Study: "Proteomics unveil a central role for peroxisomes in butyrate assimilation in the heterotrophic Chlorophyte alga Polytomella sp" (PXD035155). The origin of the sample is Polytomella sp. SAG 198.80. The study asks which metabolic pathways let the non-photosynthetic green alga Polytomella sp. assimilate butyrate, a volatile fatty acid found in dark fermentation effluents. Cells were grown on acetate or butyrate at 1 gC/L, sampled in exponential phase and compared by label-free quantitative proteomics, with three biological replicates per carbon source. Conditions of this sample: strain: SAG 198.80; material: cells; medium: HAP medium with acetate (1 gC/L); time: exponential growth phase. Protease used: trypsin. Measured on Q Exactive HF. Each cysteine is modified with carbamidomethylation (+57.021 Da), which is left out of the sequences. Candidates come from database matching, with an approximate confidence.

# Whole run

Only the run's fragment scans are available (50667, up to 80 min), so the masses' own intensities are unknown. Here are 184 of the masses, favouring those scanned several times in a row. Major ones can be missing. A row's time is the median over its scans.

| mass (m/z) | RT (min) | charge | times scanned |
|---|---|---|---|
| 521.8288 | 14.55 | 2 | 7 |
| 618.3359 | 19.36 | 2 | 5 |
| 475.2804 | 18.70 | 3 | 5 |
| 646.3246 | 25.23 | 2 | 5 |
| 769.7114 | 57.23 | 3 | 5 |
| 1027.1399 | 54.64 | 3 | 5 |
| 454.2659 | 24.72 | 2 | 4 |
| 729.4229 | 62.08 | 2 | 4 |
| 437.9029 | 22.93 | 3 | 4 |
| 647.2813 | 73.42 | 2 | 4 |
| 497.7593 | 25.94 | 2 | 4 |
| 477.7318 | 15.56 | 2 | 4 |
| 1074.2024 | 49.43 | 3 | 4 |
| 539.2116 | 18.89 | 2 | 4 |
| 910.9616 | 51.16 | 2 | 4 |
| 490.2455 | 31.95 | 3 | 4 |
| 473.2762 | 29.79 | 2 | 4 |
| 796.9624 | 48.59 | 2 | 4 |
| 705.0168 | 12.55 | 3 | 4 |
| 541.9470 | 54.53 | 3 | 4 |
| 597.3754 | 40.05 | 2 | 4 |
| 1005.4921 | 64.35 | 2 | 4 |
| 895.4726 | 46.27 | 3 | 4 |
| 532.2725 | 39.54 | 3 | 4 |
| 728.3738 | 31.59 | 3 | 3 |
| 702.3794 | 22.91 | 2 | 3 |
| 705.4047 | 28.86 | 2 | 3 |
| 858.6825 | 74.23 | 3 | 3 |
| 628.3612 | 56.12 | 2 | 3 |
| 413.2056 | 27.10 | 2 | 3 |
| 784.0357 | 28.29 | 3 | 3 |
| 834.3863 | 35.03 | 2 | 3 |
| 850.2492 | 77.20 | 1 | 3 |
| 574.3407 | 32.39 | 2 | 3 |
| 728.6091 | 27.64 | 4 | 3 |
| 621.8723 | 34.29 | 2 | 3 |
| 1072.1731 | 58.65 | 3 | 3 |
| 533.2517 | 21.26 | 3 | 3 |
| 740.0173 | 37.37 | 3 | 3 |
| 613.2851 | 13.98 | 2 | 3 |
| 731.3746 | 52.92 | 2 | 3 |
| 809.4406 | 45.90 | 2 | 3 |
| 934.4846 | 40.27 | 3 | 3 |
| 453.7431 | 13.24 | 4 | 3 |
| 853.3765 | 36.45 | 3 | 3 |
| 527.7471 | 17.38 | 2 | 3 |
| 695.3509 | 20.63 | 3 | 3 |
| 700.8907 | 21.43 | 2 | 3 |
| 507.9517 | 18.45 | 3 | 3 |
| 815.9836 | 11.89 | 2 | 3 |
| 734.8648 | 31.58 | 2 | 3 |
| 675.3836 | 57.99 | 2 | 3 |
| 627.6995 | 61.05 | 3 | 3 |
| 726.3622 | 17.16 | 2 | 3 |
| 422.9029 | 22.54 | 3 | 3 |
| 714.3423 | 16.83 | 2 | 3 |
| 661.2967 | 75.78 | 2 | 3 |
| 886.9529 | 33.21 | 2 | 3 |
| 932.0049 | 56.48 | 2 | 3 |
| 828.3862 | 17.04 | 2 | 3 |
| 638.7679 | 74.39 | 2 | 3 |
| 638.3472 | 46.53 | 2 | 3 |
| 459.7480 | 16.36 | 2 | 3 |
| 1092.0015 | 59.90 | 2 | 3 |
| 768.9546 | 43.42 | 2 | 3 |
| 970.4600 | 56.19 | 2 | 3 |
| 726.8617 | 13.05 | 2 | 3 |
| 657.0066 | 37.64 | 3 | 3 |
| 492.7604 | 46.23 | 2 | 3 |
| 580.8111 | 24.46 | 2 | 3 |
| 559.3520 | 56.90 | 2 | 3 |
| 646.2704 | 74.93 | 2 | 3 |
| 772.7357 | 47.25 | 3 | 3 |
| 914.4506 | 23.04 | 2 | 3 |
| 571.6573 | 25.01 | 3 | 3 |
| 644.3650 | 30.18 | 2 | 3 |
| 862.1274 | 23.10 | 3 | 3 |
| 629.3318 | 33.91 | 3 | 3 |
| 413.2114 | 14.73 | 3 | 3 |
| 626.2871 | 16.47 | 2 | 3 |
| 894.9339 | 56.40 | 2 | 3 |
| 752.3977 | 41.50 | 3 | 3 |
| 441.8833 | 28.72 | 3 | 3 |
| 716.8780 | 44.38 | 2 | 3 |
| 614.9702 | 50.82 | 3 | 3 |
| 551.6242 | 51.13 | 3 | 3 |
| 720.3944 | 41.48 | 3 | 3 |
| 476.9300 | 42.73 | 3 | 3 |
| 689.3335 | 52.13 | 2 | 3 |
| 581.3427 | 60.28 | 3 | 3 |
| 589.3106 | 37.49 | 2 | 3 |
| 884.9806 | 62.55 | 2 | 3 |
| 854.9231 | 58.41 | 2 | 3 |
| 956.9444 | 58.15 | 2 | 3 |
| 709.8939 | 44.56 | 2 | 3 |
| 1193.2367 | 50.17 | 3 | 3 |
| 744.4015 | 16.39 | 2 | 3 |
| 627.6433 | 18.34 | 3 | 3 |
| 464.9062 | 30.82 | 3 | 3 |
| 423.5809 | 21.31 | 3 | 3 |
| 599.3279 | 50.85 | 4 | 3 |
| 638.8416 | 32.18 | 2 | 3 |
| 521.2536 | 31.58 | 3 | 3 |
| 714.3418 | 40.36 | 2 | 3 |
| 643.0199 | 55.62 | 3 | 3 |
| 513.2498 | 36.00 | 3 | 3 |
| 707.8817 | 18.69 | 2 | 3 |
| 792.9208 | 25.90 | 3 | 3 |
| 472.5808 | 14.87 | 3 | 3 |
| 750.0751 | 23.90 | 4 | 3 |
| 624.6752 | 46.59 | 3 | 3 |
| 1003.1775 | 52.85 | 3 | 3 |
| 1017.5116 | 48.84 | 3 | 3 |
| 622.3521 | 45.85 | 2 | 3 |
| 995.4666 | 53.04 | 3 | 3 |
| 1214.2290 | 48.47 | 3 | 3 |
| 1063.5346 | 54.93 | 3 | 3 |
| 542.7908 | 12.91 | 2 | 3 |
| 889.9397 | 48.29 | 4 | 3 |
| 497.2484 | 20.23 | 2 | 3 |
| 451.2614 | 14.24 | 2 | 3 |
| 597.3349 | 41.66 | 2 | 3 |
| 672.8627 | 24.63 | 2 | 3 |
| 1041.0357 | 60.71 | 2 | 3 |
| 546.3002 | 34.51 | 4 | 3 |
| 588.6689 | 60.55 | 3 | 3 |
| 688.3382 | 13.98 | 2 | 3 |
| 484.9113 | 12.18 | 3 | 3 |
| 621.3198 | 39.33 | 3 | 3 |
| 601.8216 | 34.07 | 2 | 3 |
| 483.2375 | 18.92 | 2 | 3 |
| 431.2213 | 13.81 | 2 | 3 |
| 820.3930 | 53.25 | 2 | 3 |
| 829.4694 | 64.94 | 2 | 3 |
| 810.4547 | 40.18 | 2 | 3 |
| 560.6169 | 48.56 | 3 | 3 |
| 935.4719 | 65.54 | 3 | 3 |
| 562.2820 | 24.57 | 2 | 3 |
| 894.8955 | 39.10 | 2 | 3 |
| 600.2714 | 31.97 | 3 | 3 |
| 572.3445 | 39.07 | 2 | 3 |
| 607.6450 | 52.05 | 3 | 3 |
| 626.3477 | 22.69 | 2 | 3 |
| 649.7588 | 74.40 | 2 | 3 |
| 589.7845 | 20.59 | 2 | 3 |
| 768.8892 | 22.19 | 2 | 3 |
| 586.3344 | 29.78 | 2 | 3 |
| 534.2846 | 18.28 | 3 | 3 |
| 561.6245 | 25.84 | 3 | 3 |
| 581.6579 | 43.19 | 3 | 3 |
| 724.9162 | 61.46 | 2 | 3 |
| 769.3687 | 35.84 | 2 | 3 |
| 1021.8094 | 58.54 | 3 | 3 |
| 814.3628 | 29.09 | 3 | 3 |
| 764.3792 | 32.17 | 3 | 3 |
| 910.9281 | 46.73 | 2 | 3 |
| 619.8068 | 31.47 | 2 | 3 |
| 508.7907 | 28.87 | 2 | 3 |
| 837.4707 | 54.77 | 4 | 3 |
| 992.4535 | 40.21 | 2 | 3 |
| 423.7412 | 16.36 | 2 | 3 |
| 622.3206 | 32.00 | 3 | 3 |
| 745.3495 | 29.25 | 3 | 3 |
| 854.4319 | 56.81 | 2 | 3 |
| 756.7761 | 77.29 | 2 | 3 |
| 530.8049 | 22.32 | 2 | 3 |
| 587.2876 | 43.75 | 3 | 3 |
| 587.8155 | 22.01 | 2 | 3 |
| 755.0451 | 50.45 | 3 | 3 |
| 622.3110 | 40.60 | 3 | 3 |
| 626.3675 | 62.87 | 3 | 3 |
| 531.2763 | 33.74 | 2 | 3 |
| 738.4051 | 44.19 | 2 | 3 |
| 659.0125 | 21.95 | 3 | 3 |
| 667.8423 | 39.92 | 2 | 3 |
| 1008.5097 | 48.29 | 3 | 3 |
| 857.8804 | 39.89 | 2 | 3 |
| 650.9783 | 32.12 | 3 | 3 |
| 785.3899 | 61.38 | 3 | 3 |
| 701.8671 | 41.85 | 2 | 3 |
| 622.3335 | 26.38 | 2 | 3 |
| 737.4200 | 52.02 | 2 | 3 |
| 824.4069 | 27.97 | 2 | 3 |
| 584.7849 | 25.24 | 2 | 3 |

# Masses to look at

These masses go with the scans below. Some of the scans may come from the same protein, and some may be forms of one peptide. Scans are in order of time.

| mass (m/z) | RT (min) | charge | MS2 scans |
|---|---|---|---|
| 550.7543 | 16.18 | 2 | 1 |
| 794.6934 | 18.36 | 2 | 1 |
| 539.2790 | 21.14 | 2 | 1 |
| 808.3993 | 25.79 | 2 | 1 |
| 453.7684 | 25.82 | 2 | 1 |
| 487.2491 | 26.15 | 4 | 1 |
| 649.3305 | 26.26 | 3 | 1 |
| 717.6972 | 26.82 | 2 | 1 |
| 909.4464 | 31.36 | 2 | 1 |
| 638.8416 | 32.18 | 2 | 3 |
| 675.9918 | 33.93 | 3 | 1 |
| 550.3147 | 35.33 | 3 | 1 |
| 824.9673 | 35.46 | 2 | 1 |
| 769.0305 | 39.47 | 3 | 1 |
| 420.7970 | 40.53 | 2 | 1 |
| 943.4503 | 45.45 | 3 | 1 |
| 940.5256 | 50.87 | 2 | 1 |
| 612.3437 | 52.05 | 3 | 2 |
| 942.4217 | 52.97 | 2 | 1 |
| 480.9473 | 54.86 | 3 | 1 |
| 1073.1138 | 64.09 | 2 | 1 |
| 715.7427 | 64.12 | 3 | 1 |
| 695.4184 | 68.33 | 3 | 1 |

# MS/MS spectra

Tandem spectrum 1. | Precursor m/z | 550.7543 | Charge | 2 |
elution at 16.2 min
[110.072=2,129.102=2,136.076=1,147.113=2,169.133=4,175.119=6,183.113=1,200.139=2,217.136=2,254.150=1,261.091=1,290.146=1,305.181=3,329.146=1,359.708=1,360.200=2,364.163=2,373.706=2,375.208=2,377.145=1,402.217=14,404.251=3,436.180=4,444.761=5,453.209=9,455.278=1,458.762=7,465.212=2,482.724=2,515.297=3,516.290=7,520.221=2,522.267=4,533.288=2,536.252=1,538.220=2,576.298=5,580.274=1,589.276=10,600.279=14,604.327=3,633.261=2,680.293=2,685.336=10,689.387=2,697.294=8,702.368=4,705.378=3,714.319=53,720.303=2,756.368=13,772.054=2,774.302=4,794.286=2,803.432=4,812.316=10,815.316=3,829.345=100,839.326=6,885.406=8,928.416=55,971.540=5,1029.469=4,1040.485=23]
Fragment assignments:
y1 +R 175.119
y2 +D 290.146
y3 +Y 453.209
y4 +F 600.279
y5 +N 714.319
y6 +D 829.345
y7 +V 928.416
y8 +T 1029.469
y3-NH3 436.180
y5-NH3 697.294
y6-NH3 812.316
b3-H2O 254.150
internal VDN 329.146
internal DNF 377.145
imm. Y 136.076
ID: ATVDNFYDR (prob. 99%)

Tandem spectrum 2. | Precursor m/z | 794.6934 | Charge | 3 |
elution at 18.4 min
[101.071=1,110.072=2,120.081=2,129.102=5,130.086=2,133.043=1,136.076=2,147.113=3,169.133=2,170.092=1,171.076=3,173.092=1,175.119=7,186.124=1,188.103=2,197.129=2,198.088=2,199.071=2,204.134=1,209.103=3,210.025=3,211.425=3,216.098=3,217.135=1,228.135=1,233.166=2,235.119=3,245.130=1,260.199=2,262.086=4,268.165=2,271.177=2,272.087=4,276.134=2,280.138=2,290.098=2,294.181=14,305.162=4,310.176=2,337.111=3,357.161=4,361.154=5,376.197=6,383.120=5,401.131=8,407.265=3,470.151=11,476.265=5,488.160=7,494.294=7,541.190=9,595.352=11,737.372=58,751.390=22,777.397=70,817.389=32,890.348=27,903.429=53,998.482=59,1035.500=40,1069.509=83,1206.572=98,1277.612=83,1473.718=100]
Fragment assignments:
y1 +K 147.113
y2 +F 294.181
y3 +L 407.265
y3²⁺ 204.134
y4 +S 494.294
y5 +T 595.352
y9 998.482
y10 +A 1069.509
y11 +H 1206.572
y12 +A 1277.612
y14 +PV 1473.718
y14²⁺ 737.372
y15²⁺ +C 817.389
y17²⁺ +AT 903.429
b2 +QS 216.098
y1-H2O 129.102
y1-NH3 130.086
b2-H2O 198.088
b2-NH3 199.071
b4-NH3 401.131
b5-NH3 488.160
a1 101.071
a2 188.103
internal PV-CO 169.133
internal AT 173.092
internal PV 197.129
internal AH 209.103
internal TC 262.086
internal PVA 268.165
internal SSD-H2O 272.087
internal AHA 280.138
internal SSD 290.098
internal CPV 357.161
internal PVAHA 476.265
imm. H 110.072
imm. F 120.081
imm. C(cam) 133.043
ID: QSSDSAATCPVAHASSNDTSLFK via the M+1 peak (prob. 99%)

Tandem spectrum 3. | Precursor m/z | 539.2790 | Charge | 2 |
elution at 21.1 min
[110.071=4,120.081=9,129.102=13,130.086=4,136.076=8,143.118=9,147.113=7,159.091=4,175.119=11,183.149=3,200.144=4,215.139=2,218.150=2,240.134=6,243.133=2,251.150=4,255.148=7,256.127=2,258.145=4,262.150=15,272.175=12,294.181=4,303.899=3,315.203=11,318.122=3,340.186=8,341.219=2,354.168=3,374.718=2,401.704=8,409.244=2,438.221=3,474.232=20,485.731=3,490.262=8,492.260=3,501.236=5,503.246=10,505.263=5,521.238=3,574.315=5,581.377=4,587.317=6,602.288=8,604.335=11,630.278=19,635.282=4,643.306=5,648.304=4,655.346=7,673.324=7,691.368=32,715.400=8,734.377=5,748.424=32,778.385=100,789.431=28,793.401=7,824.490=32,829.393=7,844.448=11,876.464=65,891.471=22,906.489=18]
Fragment assignments:
y1 +R 175.119
y4 +AVC 505.263
y5 +V 604.335
y6 +S 691.368
y7 +S 778.385
y8 +I 891.471
b4 474.232
y2-NH3 318.122
a2 272.175
internal SVA-H2O 240.134
internal SVA 258.145
imm. W 159.091
ID: WISSVAVCR (prob. 75%)

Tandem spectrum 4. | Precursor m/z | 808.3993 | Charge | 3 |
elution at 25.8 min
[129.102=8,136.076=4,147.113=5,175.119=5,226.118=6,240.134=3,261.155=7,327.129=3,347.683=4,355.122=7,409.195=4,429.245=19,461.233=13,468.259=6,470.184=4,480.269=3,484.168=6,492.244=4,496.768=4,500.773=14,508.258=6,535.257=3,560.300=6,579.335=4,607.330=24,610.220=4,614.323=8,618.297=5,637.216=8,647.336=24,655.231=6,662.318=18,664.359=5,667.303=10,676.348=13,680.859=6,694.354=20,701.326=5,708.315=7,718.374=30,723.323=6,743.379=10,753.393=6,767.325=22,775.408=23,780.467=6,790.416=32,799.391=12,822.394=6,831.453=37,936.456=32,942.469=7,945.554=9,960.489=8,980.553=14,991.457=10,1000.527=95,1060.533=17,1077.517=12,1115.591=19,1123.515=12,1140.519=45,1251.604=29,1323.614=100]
Fragment assignments:
y1 +K 147.113
y7 775.408
y9 +PQ 1000.527
y9²⁺ 500.773
b3 +DRH 409.195
b4 +V 508.258
b5 +V 607.330
b6 +S 694.354
b6²⁺ 347.683
b8²⁺ +IQ 468.259
b9²⁺ +G 496.768
b12 +SED 1323.614
b12²⁺ 662.318
y1-H2O 129.102
y15-H2O²⁺ 799.391
b6-H2O 676.348
b7-NH3 790.416
a4 480.269
a5 579.335
internal PQ 226.118
internal PQDE 470.184
ID: DRHVVSIQGSEDVPQDEASLLK via the M+1 peak (prob. 90%)

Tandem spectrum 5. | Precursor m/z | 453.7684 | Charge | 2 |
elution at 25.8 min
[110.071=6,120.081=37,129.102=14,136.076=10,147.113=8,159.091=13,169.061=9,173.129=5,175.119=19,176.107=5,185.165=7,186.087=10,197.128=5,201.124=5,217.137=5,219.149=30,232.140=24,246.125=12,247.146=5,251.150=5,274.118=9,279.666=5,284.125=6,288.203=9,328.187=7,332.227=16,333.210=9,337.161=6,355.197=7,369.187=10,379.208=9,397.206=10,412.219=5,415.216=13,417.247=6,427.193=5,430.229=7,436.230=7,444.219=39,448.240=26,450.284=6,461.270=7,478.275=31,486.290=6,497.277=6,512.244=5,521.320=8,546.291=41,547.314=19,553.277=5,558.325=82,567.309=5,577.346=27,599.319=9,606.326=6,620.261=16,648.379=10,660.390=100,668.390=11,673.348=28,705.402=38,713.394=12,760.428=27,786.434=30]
Fragment assignments:
y1 +K 147.113
y3 +SV 333.210
y4 +D 448.240
y5 +V 547.314
y6 +L 660.390
b2 +FV 247.146
b7 760.428
y1-H2O 129.102
y4-H2O 430.229
a2 219.149
a3 332.227
internal LVD 328.187
internal LVDS 415.216
imm. F 120.081
ID: FVLVDSVK (prob. 98%)
Apparently also in the isolation window: HIGAVVAGLVPDGR/3 at m/z 454.26, with y1 175.119, y2 232.140, b2 251.150, b4 379.208, y4 444.219, b5 478.275, b6 577.346, b7 648.379, b8 705.402, y7 713.394

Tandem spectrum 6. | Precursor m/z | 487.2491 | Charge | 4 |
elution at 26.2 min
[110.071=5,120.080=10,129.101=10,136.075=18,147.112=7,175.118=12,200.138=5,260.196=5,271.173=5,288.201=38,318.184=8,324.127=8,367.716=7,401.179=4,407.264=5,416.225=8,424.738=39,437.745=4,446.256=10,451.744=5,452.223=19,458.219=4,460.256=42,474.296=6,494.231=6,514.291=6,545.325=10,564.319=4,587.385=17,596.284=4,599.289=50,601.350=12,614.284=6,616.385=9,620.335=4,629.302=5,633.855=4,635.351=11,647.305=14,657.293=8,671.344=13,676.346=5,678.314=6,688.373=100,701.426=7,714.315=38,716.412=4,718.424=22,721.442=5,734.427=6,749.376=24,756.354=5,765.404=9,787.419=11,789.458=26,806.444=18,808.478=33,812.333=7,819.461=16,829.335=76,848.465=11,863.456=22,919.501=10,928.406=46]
Fragment assignments:
y1 +R 175.118
y3 +YN 452.223
y4 +F 599.289
y5 +D 714.315
y6 +D 829.335
y7 +V 928.406
b6 564.319
b7 +A 635.351
b7²⁺ 318.184
b8 +V 734.427
b8²⁺ 367.716
b9 +N 848.465
b9²⁺ 424.738
b10 +A 919.501
b10²⁺ 460.256
y11-H2O²⁺ 647.305
b8-H2O 716.412
b9-NH3²⁺ 416.225
b10-NH3²⁺ 451.744
imm. H 110.071
imm. F 120.080
imm. Y 136.075
ID: KLGGHAAVNAVVDDFYNR (prob. 99%)

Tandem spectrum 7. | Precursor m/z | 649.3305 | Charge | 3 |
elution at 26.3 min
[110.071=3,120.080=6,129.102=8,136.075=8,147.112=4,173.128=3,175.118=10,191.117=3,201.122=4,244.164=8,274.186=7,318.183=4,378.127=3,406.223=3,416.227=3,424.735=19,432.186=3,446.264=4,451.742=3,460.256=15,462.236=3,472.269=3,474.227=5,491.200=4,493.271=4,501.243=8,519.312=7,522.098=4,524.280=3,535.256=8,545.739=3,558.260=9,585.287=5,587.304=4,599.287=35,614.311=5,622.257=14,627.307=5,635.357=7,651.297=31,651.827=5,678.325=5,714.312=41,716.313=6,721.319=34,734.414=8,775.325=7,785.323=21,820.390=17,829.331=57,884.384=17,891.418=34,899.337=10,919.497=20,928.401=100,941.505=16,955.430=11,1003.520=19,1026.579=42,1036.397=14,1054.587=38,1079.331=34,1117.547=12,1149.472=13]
The same neutral mass as scan 6, in a different charge state and at about the same time. Shared peaks include that scan's b9²⁺, b10, b10²⁺, y1, y4, y5, y6 and y7.
Fragment assignments:
y1 +R 175.118
y4 +FYN 599.287
y5 +D 714.312
y6 +D 829.331
y7 +V 928.401
b7 635.357
b7²⁺ 318.183
b8 +V 734.414
b9²⁺ +N 424.735
b10 +A 919.497
b10²⁺ 460.256
b9-NH3²⁺ 416.227
b10-NH3²⁺ 451.742
b16-H2O²⁺ 820.390
internal DDF 378.127
imm. H 110.071
imm. F 120.080
imm. Y 136.075
ID: KLGGHAAVNAVVDDFYNR (prob. 90%)

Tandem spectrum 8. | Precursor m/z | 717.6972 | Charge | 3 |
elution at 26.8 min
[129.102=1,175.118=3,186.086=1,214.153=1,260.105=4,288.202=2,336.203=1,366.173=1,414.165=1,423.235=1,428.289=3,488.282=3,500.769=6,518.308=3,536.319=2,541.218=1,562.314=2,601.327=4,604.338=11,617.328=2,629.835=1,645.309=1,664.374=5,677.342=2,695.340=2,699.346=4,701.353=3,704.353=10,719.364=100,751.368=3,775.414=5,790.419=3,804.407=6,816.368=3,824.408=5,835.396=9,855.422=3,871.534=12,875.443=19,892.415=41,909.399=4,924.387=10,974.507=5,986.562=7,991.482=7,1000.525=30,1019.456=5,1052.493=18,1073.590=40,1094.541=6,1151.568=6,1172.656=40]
Fragment assignments:
y7 775.414
y9 +PQ 1000.525
y9²⁺ 500.769
b3 +HVV 336.203
b4 +S 423.235
b5 +I 536.319
b6 +Q 664.374
b10 1052.493
b11 +V 1151.568
y1-H2O 129.102
b5-H2O 518.308
b8-H2O 790.419
ID: HVVSIQGSEDVPQDEASLLK (prob. 90%)

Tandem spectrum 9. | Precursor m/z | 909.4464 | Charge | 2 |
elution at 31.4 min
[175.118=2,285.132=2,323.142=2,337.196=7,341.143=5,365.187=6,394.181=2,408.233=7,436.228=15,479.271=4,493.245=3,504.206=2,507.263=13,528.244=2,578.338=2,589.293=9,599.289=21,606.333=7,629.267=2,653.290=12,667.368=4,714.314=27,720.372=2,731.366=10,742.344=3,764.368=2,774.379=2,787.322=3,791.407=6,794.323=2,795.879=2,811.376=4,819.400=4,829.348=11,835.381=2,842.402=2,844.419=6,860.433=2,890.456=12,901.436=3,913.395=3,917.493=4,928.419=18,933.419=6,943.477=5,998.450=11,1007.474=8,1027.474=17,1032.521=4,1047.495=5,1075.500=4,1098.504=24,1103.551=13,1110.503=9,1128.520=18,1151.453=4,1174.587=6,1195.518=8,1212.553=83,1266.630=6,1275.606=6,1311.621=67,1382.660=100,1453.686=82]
Compared with scan 6, the neutral mass is about 128.09 Da lighter. Recurring here: that scan's y1, y4, y5, y6 and y7. Shifted by that mass: that scan's b6 to 436.228 (b5 here), b7 to 507.263 (b6 here), b8 to 606.333 (b7 here), b9 to 720.372 (b8 here), b10 to 791.407 (b9 here).
Fragment assignments:
y1 +R 175.118
y4 +FYN 599.289
y5 +D 714.314
y6 +D 829.348
y7 +V 928.419
y8 +V 1027.474
y9 +A 1098.504
y10 +N 1212.553
y11 +V 1311.621
y12 +A 1382.660
y13 +A 1453.686
y14²⁺ +H 795.879
b4 365.187
b5 +A 436.228
b6 +A 507.263
b7 +V 606.333
b8 +N 720.372
b9 +A 791.407
y10-NH3 1195.518
b9-NH3 774.379
a4 337.196
a5 408.233
a6 479.271
a7 578.338
internal GGHA 323.142
ID: LGGHAAVNAVVDDFYNR (prob. 99%)

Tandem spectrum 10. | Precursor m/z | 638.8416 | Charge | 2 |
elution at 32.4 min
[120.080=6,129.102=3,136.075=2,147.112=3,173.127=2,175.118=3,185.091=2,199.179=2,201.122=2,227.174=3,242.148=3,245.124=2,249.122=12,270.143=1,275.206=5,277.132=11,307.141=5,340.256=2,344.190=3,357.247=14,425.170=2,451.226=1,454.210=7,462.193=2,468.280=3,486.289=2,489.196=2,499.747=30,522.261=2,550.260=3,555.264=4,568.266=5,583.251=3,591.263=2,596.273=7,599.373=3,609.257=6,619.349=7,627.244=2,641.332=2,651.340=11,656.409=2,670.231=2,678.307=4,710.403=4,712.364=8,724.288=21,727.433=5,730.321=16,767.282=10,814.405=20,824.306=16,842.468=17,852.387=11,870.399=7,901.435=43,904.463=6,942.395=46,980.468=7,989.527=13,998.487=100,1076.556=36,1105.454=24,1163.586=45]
Fragment assignments:
y1 +K 147.112
y3 +PL 357.247
y4 +E 486.289
y5 +L 599.373
y6 +Q 727.433
y8 +FD 989.527
y9 +S 1076.556
y10 +S 1163.586
b2 +IS 201.122
b6 678.307
y1-H2O 129.102
y4-H2O 468.280
y6-NH3 710.403
b3-H2O 270.143
a2 173.127
imm. F 120.080
ID: ISSFDQLEPLK (prob. 99%)

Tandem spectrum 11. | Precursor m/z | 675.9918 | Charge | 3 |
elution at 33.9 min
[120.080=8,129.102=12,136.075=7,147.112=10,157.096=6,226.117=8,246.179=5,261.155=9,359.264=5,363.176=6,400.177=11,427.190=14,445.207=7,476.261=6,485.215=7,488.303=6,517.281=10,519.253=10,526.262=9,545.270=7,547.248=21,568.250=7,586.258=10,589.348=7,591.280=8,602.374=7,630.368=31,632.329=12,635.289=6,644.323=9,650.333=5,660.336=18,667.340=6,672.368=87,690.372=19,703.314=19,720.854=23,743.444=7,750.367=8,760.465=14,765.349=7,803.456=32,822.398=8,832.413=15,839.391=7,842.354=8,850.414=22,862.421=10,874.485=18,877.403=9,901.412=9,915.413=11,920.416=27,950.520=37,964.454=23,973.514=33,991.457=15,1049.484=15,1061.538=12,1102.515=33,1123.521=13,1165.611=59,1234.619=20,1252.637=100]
Fragment assignments:
y1 +K 147.112
y2 +N 261.155
y7 850.414
y9 +HD 1102.515
y12²⁺ +PIQ 720.854
b7 586.258
b11 1061.538
y1-H2O 129.102
y5-H2O 632.329
y7-H2O 832.413
y16-NH3²⁺ 877.403
b7-H2O 568.250
imm. F 120.080
ID: TPGAMGAPIQHDAEEFLNK (prob. 90%)

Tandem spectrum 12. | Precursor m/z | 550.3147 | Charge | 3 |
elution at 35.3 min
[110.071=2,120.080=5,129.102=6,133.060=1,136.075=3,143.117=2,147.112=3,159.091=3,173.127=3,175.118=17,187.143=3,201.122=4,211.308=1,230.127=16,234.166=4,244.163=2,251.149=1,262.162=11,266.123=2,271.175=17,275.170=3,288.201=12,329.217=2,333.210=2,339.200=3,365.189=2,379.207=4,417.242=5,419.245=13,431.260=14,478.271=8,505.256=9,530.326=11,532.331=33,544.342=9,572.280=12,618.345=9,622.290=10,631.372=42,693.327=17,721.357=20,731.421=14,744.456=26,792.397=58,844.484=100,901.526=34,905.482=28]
Fragment assignments:
y1 +K 147.112
y2 +Q 275.170
y4 +GV 431.260
y5 +L 544.342
y6 +S 631.372
y7 +L 744.456
b4 365.189
b5 +L 478.271
b7 +QD 721.357
b8 +A 792.397
b9 +L 905.482
y1-H2O 129.102
a2 143.117
internal AGH 266.123
internal HLQ 379.207
imm. H 110.071
ID: VAGHLQDALLSLGVQK (prob. 99%)

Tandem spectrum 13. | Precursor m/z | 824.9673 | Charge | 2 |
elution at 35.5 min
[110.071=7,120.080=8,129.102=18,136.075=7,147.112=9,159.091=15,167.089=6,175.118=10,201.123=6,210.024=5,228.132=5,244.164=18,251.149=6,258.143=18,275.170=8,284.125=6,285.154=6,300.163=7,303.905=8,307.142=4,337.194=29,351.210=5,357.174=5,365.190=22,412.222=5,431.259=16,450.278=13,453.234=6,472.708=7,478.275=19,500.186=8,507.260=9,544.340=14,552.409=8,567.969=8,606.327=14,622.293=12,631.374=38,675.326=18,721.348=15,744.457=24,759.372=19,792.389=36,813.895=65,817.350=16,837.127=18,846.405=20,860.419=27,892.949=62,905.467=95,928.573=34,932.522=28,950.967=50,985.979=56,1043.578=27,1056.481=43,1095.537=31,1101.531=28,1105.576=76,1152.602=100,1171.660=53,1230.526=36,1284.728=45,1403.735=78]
Same neutral mass as scan 12, in a different charge state and at about the same time. Recurring here: scan 12's b8, b9, y1, y2, y4, y5, y6 and y7.
Fragment assignments:
y1 +K 147.112
y2 +Q 275.170
y4 +GV 431.259
y5 +L 544.340
y6 +S 631.374
y7 +L 744.457
y9 +AL 928.573
y11 +QD 1171.660
y12 +L 1284.728
b3 +VAG 228.132
b4 +H 365.190
b5 +L 478.275
b6 +Q 606.327
b7 +D 721.348
b8 +A 792.389
b9 +L 905.467
y1-H2O 129.102
y2-NH3 258.143
a4 337.194
a5 450.278
internal GVQ 285.154
internal LQD 357.174
imm. H 110.071
ID: VAGHLQDALLSLGVQK (prob. 99%)

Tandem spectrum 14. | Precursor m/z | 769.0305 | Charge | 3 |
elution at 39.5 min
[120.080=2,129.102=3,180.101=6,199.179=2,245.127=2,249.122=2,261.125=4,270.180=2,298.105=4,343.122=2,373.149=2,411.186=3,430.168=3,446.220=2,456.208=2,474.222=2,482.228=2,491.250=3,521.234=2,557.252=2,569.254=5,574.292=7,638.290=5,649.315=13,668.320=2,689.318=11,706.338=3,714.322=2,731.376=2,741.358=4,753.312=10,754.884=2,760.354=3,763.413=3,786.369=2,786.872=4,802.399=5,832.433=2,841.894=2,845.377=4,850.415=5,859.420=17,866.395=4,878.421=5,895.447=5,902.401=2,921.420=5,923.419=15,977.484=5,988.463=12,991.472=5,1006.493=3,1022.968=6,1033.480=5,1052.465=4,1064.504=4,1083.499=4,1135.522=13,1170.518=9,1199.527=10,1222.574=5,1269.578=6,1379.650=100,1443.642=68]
Fragment assignments:
y4 491.250
y5 +M(ox) 638.290
y6 +D 753.312
y7 +I 866.395
y8 +G 923.419
y9 +E 1052.465
y10 +F 1199.527
y12 +PF 1443.642
y13²⁺ +K 786.369
y18²⁺ 1022.968
b2 +IM(ox) 261.125
y4-NH3 474.222
y5-CH4SO 574.292
y6-CH4SO 689.318
y7-CH4SO 802.399
y8-CH4SO 859.420
y9-CH4SO 988.463
y10-CH4SO 1135.522
y12-CH4SO 1379.650
y16-NH3²⁺ 921.420
b6-CH4SO 557.252
internal PFFE 521.234
imm. F 120.080
y13²⁺+i 786.872
ID: IM(ox)ADSSLKPFFEGIDM(ox)STQR (prob. 99%)

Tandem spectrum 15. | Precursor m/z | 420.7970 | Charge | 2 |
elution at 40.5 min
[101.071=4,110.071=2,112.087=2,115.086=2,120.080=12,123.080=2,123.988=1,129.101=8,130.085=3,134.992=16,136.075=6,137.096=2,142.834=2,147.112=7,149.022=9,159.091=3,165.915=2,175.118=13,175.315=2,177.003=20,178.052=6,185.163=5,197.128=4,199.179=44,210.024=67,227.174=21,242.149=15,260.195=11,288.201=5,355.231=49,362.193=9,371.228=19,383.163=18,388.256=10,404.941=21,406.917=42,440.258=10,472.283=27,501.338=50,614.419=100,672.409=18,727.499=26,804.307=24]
Fragment assignments:
y1 +K 147.112
y2 +L 260.195
y3 +Q 388.256
y4 +L 501.338
y5 +L 614.419
y6 +L 727.499
b2 +LL 227.174
y1-H2O 129.101
y1-NH3 130.085
y3-NH3 371.228
a2 199.179
internal LQ 242.149
internal LLQ 355.231
imm. Q 101.071
ID: LLLLQLK (prob. 99%)

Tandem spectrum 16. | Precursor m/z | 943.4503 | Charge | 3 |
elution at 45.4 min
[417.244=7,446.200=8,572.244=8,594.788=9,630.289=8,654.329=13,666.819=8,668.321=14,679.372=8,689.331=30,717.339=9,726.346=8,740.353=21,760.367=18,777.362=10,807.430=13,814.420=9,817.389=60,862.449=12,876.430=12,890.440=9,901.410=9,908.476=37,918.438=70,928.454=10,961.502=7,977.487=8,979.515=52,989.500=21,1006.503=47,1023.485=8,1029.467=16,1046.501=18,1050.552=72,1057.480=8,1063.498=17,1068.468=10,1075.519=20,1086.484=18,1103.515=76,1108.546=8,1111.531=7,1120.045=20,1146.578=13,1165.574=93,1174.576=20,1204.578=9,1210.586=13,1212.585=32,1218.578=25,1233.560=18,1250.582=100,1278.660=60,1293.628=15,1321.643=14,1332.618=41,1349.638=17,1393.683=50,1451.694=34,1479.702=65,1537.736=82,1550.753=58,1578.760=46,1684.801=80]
Fragment assignments: no assignments
ID: not identified

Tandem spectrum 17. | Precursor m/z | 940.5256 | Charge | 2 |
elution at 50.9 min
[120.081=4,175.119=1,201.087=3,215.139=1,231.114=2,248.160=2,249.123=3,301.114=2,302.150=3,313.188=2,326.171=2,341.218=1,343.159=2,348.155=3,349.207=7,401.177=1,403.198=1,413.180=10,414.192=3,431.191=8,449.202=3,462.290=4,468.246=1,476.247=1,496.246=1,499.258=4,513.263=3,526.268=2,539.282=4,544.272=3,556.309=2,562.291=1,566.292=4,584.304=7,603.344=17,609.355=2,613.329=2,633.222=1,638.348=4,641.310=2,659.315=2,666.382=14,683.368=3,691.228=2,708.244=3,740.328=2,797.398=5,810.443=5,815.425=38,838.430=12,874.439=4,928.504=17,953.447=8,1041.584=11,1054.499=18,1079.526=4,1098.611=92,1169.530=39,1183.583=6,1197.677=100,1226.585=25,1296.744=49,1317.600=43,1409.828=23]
Fragment assignments:
y1 +R 175.119
y5 603.344
y7 +PD 815.425
y8 +I 928.504
y9 +L 1041.584
y10 +G 1098.611
y11 +V 1197.677
y12 +V 1296.744
y13 +L 1409.828
b4 343.159
b6 +QL 584.304
b7 +V 683.368
b6-H2O 566.292
a6 556.309
internal GDQ 301.114
internal IPD 326.171
internal QLV 341.218
internal PDSEIV 641.310
ID: AVGDQLVVGLIPDSEIVR (prob. 99%)

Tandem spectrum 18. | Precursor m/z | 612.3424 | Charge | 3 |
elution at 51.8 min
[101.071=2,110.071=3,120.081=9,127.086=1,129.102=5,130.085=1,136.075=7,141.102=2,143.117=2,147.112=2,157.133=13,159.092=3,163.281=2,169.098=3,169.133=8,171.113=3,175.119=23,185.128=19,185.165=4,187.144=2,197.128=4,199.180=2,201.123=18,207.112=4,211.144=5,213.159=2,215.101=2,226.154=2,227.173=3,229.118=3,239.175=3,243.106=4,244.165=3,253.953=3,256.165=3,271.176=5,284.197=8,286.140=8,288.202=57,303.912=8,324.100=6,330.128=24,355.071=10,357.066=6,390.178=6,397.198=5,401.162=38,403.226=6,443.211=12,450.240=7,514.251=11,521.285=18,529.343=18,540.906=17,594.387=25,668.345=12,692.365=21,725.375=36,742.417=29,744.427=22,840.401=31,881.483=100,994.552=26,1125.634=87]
Fragment assignments:
y1 +R 175.119
y2 +I 288.202
y3 +D 403.226
y6 +ELV 744.427
y7 +H 881.483
y11²⁺ 692.365
b2 +AL 185.128
b3 +A 256.165
y2-NH3 271.176
a2 157.133
internal FNQ 390.178
imm. Q 101.071
imm. H 110.071
imm. F 120.081
ID: ALAPVFNQLHELVDIR (prob. 99%)

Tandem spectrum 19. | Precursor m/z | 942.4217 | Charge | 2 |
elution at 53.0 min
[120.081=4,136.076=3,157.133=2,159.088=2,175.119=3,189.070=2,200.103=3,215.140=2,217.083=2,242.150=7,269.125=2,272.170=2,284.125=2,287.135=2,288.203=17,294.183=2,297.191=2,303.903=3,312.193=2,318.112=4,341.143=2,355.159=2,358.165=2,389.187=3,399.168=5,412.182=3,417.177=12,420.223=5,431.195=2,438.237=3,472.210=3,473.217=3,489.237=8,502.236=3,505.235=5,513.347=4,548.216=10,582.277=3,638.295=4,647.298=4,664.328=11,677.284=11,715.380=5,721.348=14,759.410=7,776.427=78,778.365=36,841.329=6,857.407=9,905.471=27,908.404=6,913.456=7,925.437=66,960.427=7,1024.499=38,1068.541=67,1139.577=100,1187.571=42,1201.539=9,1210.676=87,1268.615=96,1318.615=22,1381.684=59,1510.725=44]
Fragment assignments:
y3 +QYK 438.237
y5 +PE 664.328
y6 +G 721.348
y7 +G 778.365
y8 +F 925.437
y9 +V 1024.499
y10 +Y 1187.571
y11 +M 1318.615
b2 +QA 200.103
b3 +S 287.135
y3-H2O 420.223
y5-NH3 647.298
y8-NH3 908.404
b3-H2O 269.125
b4-NH3 417.177
b5-NH3 548.216
b7-H2O 841.329
internal GPE 284.125
internal GGPE 341.143
internal PEQ 355.159
internal GPEQ 412.182
imm. F 120.081
imm. Y 136.076
ID: QASFMMYVFGGPEQYK via the M+1 peak (prob. 99%)

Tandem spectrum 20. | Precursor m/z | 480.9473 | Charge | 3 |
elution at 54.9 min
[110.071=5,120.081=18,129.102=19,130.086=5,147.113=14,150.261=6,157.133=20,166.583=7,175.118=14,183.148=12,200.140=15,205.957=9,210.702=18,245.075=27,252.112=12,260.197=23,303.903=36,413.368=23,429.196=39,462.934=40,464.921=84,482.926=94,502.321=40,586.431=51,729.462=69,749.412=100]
Fragment assignments:
y1 +K 147.113
y2 +L 260.197
y4 +LE 502.321
y6 +NL 729.462
b4 429.196
y1-H2O 129.102
y1-NH3 130.086
a2 157.133
ID: AIDEIAVNLLELK (prob. 90%)

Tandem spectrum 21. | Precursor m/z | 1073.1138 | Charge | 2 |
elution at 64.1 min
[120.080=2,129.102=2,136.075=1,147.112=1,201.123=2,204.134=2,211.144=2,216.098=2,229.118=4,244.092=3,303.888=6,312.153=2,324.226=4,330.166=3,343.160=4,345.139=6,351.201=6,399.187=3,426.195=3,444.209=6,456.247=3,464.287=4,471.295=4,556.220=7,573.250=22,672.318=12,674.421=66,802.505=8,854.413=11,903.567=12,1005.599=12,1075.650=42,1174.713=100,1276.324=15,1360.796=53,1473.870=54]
Fragment assignments:
y1 +K 147.112
y2 +G 204.134
y3 +F 351.201
y4 +I 464.287
y6 +PI 674.421
y8 +TK 903.567
y10 +AT 1075.650
y11 +V 1174.713
b2 +DL 229.118
b3 +T 330.166
b4 +N 444.209
b5 +E 573.250
b6 +V 672.318
y1-H2O 129.102
b3-H2O 312.153
b4-H2O 426.195
b5-NH3 556.220
b8-H2O 854.413
a2 201.123
internal PI 211.144
internal TN 216.098
internal NE 244.092
internal PII 324.226
internal NEV 343.160
internal TNE 345.139
internal NEVL 456.247
internal PIIF 471.295
imm. F 120.080
ID: DLTNEVLSVVATTKPIIFGK (prob. 99%)

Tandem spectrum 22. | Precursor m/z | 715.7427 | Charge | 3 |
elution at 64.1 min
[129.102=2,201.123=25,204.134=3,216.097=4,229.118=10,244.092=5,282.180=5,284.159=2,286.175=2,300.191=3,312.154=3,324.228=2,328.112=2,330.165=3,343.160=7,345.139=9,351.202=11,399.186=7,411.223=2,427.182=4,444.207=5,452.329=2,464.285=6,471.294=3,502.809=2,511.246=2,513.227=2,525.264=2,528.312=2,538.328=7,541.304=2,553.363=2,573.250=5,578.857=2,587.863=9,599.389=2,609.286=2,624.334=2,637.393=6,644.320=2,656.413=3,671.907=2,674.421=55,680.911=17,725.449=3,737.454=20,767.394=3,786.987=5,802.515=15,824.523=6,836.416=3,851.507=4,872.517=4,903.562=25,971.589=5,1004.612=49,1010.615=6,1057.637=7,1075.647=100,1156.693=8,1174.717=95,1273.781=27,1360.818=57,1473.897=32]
Same neutral mass as scan 21, in a different charge state and at about the same time. Recurring here: scan 21's b5, y2, y3, y4, y6, y8, y10 and y11.
Fragment assignments:
y2 +GK 204.134
y3 +F 351.202
y4 +I 464.285
y6 +PI 674.421
y7 +K 802.515
y8 +T 903.562
y9 +T 1004.612
y9²⁺ 502.809
y10 +A 1075.647
y10²⁺ 538.328
y11 +V 1174.717
y11²⁺ 587.863
y12 +V 1273.781
y12²⁺ 637.393
y13 +S 1360.818
y13²⁺ 680.911
y14 +L 1473.897
y14²⁺ 737.454
y15²⁺ +V 786.987
y16²⁺ +E 851.507
b2 +DL 229.118
b3 +T 330.165
b4 +N 444.207
b5 +E 573.250
y1-H2O 129.102
y10-H2O 1057.637
y11-H2O²⁺ 578.857
y13-H2O²⁺ 671.907
b3-H2O 312.154
b4-NH3 427.182
b7-H2O 767.394
a2 201.123
internal TN 216.097
internal NE 244.092
internal VLS-H2O 282.180
internal SVV 286.175
internal VLS 300.191
internal PII 324.228
internal NEV 343.160
internal TNE 345.139
internal PIIF 471.294
internal PIIFG 528.312
ID: DLTNEVLSVVATTKPIIFGK (prob. 99%)

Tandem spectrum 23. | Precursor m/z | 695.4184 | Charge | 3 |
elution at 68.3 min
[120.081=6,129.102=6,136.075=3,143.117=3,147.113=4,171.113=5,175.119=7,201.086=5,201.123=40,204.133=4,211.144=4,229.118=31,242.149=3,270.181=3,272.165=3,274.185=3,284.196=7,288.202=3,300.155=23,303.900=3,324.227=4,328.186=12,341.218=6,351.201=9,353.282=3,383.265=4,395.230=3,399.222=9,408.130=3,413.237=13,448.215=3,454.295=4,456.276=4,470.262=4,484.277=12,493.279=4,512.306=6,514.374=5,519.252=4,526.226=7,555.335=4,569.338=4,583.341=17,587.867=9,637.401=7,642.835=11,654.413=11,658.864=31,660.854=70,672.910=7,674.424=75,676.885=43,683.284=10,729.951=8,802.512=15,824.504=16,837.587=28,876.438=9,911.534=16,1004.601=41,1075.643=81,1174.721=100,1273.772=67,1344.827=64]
Fragment assignments:
y1 +K 147.113
y2 +G 204.133
y3 +F 351.201
y6 +PLI 674.424
y7 +K 802.512
y9 +TT 1004.601
y10 +A 1075.643
y11 +V 1174.721
y11²⁺ 587.867
y12 +V 1273.772
y12²⁺ 637.401
y13 +A 1344.827
y13²⁺ 672.910
b2 +DL 229.118
b3 +V 328.186
b4 +A 399.222
y1-H2O 129.102
a2 201.123
internal VA-CO 143.117
internal VA 171.113
internal AE 201.086
internal PL 211.144
internal AVV 270.181
internal LVA 284.196
internal VAE 300.155
internal PLI 324.227
internal AVVA 341.218
internal VIAV 383.265
internal LVAE 413.237
imm. F 120.081
ID: DLVAEVIAVVATTKPLIFGK (prob. 99%)

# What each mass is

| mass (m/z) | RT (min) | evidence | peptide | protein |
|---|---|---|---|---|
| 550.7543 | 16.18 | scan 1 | ATVDNFYDR | Group 1 truncated hemoglobin (A0A7S0VKG0) |
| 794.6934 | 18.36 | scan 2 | QSSDSAATCPVAHASSNDTSLFK via the M+1 peak | Group 1 truncated hemoglobin (A0A7S0VKG0) |
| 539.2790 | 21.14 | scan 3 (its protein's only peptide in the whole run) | WISSVAVCR (uncertain) | Uncharacterized protein (A0A7S0UU96), if the peptide is right (rests on one peptide) |
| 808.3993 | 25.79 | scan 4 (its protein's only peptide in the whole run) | DRHVVSIQGSEDVPQDEASLLK via the M+1 peak | Uncharacterized protein (A0A7S0VJK1) (rests on one peptide) |
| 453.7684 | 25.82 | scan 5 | FVLVDSVK | ethanolamine-phosphate cytidylyltransferase (A0A7S0V5E8) |
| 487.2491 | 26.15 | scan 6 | KLGGHAAVNAVVDDFYNR | Group 1 truncated hemoglobin (A0A7S0VKG0) |
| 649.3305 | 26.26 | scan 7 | KLGGHAAVNAVVDDFYNR | Group 1 truncated hemoglobin (A0A7S0VKG0) |
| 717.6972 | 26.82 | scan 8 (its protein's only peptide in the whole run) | HVVSIQGSEDVPQDEASLLK | Uncharacterized protein (A0A7S0VJK1) (rests on one peptide) |
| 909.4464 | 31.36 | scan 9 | LGGHAAVNAVVDDFYNR | Group 1 truncated hemoglobin (A0A7S0VKG0) |
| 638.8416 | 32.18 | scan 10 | ISSFDQLEPLK | U2A'/phosphoprotein 32 family A C-terminal domain-containing protein (A0A7S0YF82) |
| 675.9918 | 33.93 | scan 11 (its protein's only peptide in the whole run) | TPGAMGAPIQHDAEEFLNK | ubiquitinyl hydrolase 1 (A0A7S0VV50) (rests on one peptide) |
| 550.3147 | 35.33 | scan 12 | VAGHLQDALLSLGVQK | Group 1 truncated hemoglobin (A0A7S0VKG0) |
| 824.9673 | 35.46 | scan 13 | VAGHLQDALLSLGVQK | Group 1 truncated hemoglobin (A0A7S0VKG0) |
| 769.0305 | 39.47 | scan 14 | IM(ox)ADSSLKPFFEGIDM(ox)STQR | Group 1 truncated hemoglobin (A0A7S0VKG0) |
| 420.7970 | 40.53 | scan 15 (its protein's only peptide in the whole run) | LLLLQLK | IF140/IFT172/WDR19 TPR domain-containing protein (A0A7S0URB1) (rests on one peptide) |
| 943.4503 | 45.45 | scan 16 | unassigned | - |
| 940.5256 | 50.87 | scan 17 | AVGDQLVVGLIPDSEIVR | ethanolamine-phosphate cytidylyltransferase (A0A7S0V5E8) |
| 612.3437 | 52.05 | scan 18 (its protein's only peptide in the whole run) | ALAPVFNQLHELVDIR | Uncharacterized protein (A0A7S0Y7N5) (rests on one peptide) |
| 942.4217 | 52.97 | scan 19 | QASFMMYVFGGPEQYK via the M+1 peak | Group 1 truncated hemoglobin (A0A7S0VKG0) |
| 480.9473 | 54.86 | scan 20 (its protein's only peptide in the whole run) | AIDEIAVNLLELK | Uncharacterized protein (A0A7S0YJ41) (rests on one peptide) |
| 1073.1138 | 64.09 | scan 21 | DLTNEVLSVVATTKPIIFGK | Group 1 truncated hemoglobin (A0A7S0VKG0) |
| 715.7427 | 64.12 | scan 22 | DLTNEVLSVVATTKPIIFGK | Group 1 truncated hemoglobin (A0A7S0VKG0) |
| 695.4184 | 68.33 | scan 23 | DLVAEVIAVVATTKPLIFGK | Group 1 truncated hemoglobin (A0A7S0VKG0) |

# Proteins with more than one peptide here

- Scans 1, 2, 6, 7, 9, 12, 13, 14, 19, 21, 22 and 23: 9 peptides of Group 1 truncated hemoglobin (PPAR00522_LOCUS21162, A0A7S0VKG0, Polytomella parva). These scans cover residues 8-48, 127-146, 165-193, 196-211 and 236-271 of its 286 residues.
- Scans 4 and 8: 2 peptides of Uncharacterized protein (PPAR00522_LOCUS19181, A0A7S0VJK1, Polytomella parva). These scans cover residues 258-279 of its 338 residues.
- Scans 5 and 17: 2 peptides of ethanolamine-phosphate cytidylyltransferase (PPAR00522_LOCUS14629, A0A7S0V5E8, Polytomella parva). These scans cover residues 100-117 and 130-137 of its 521 residues.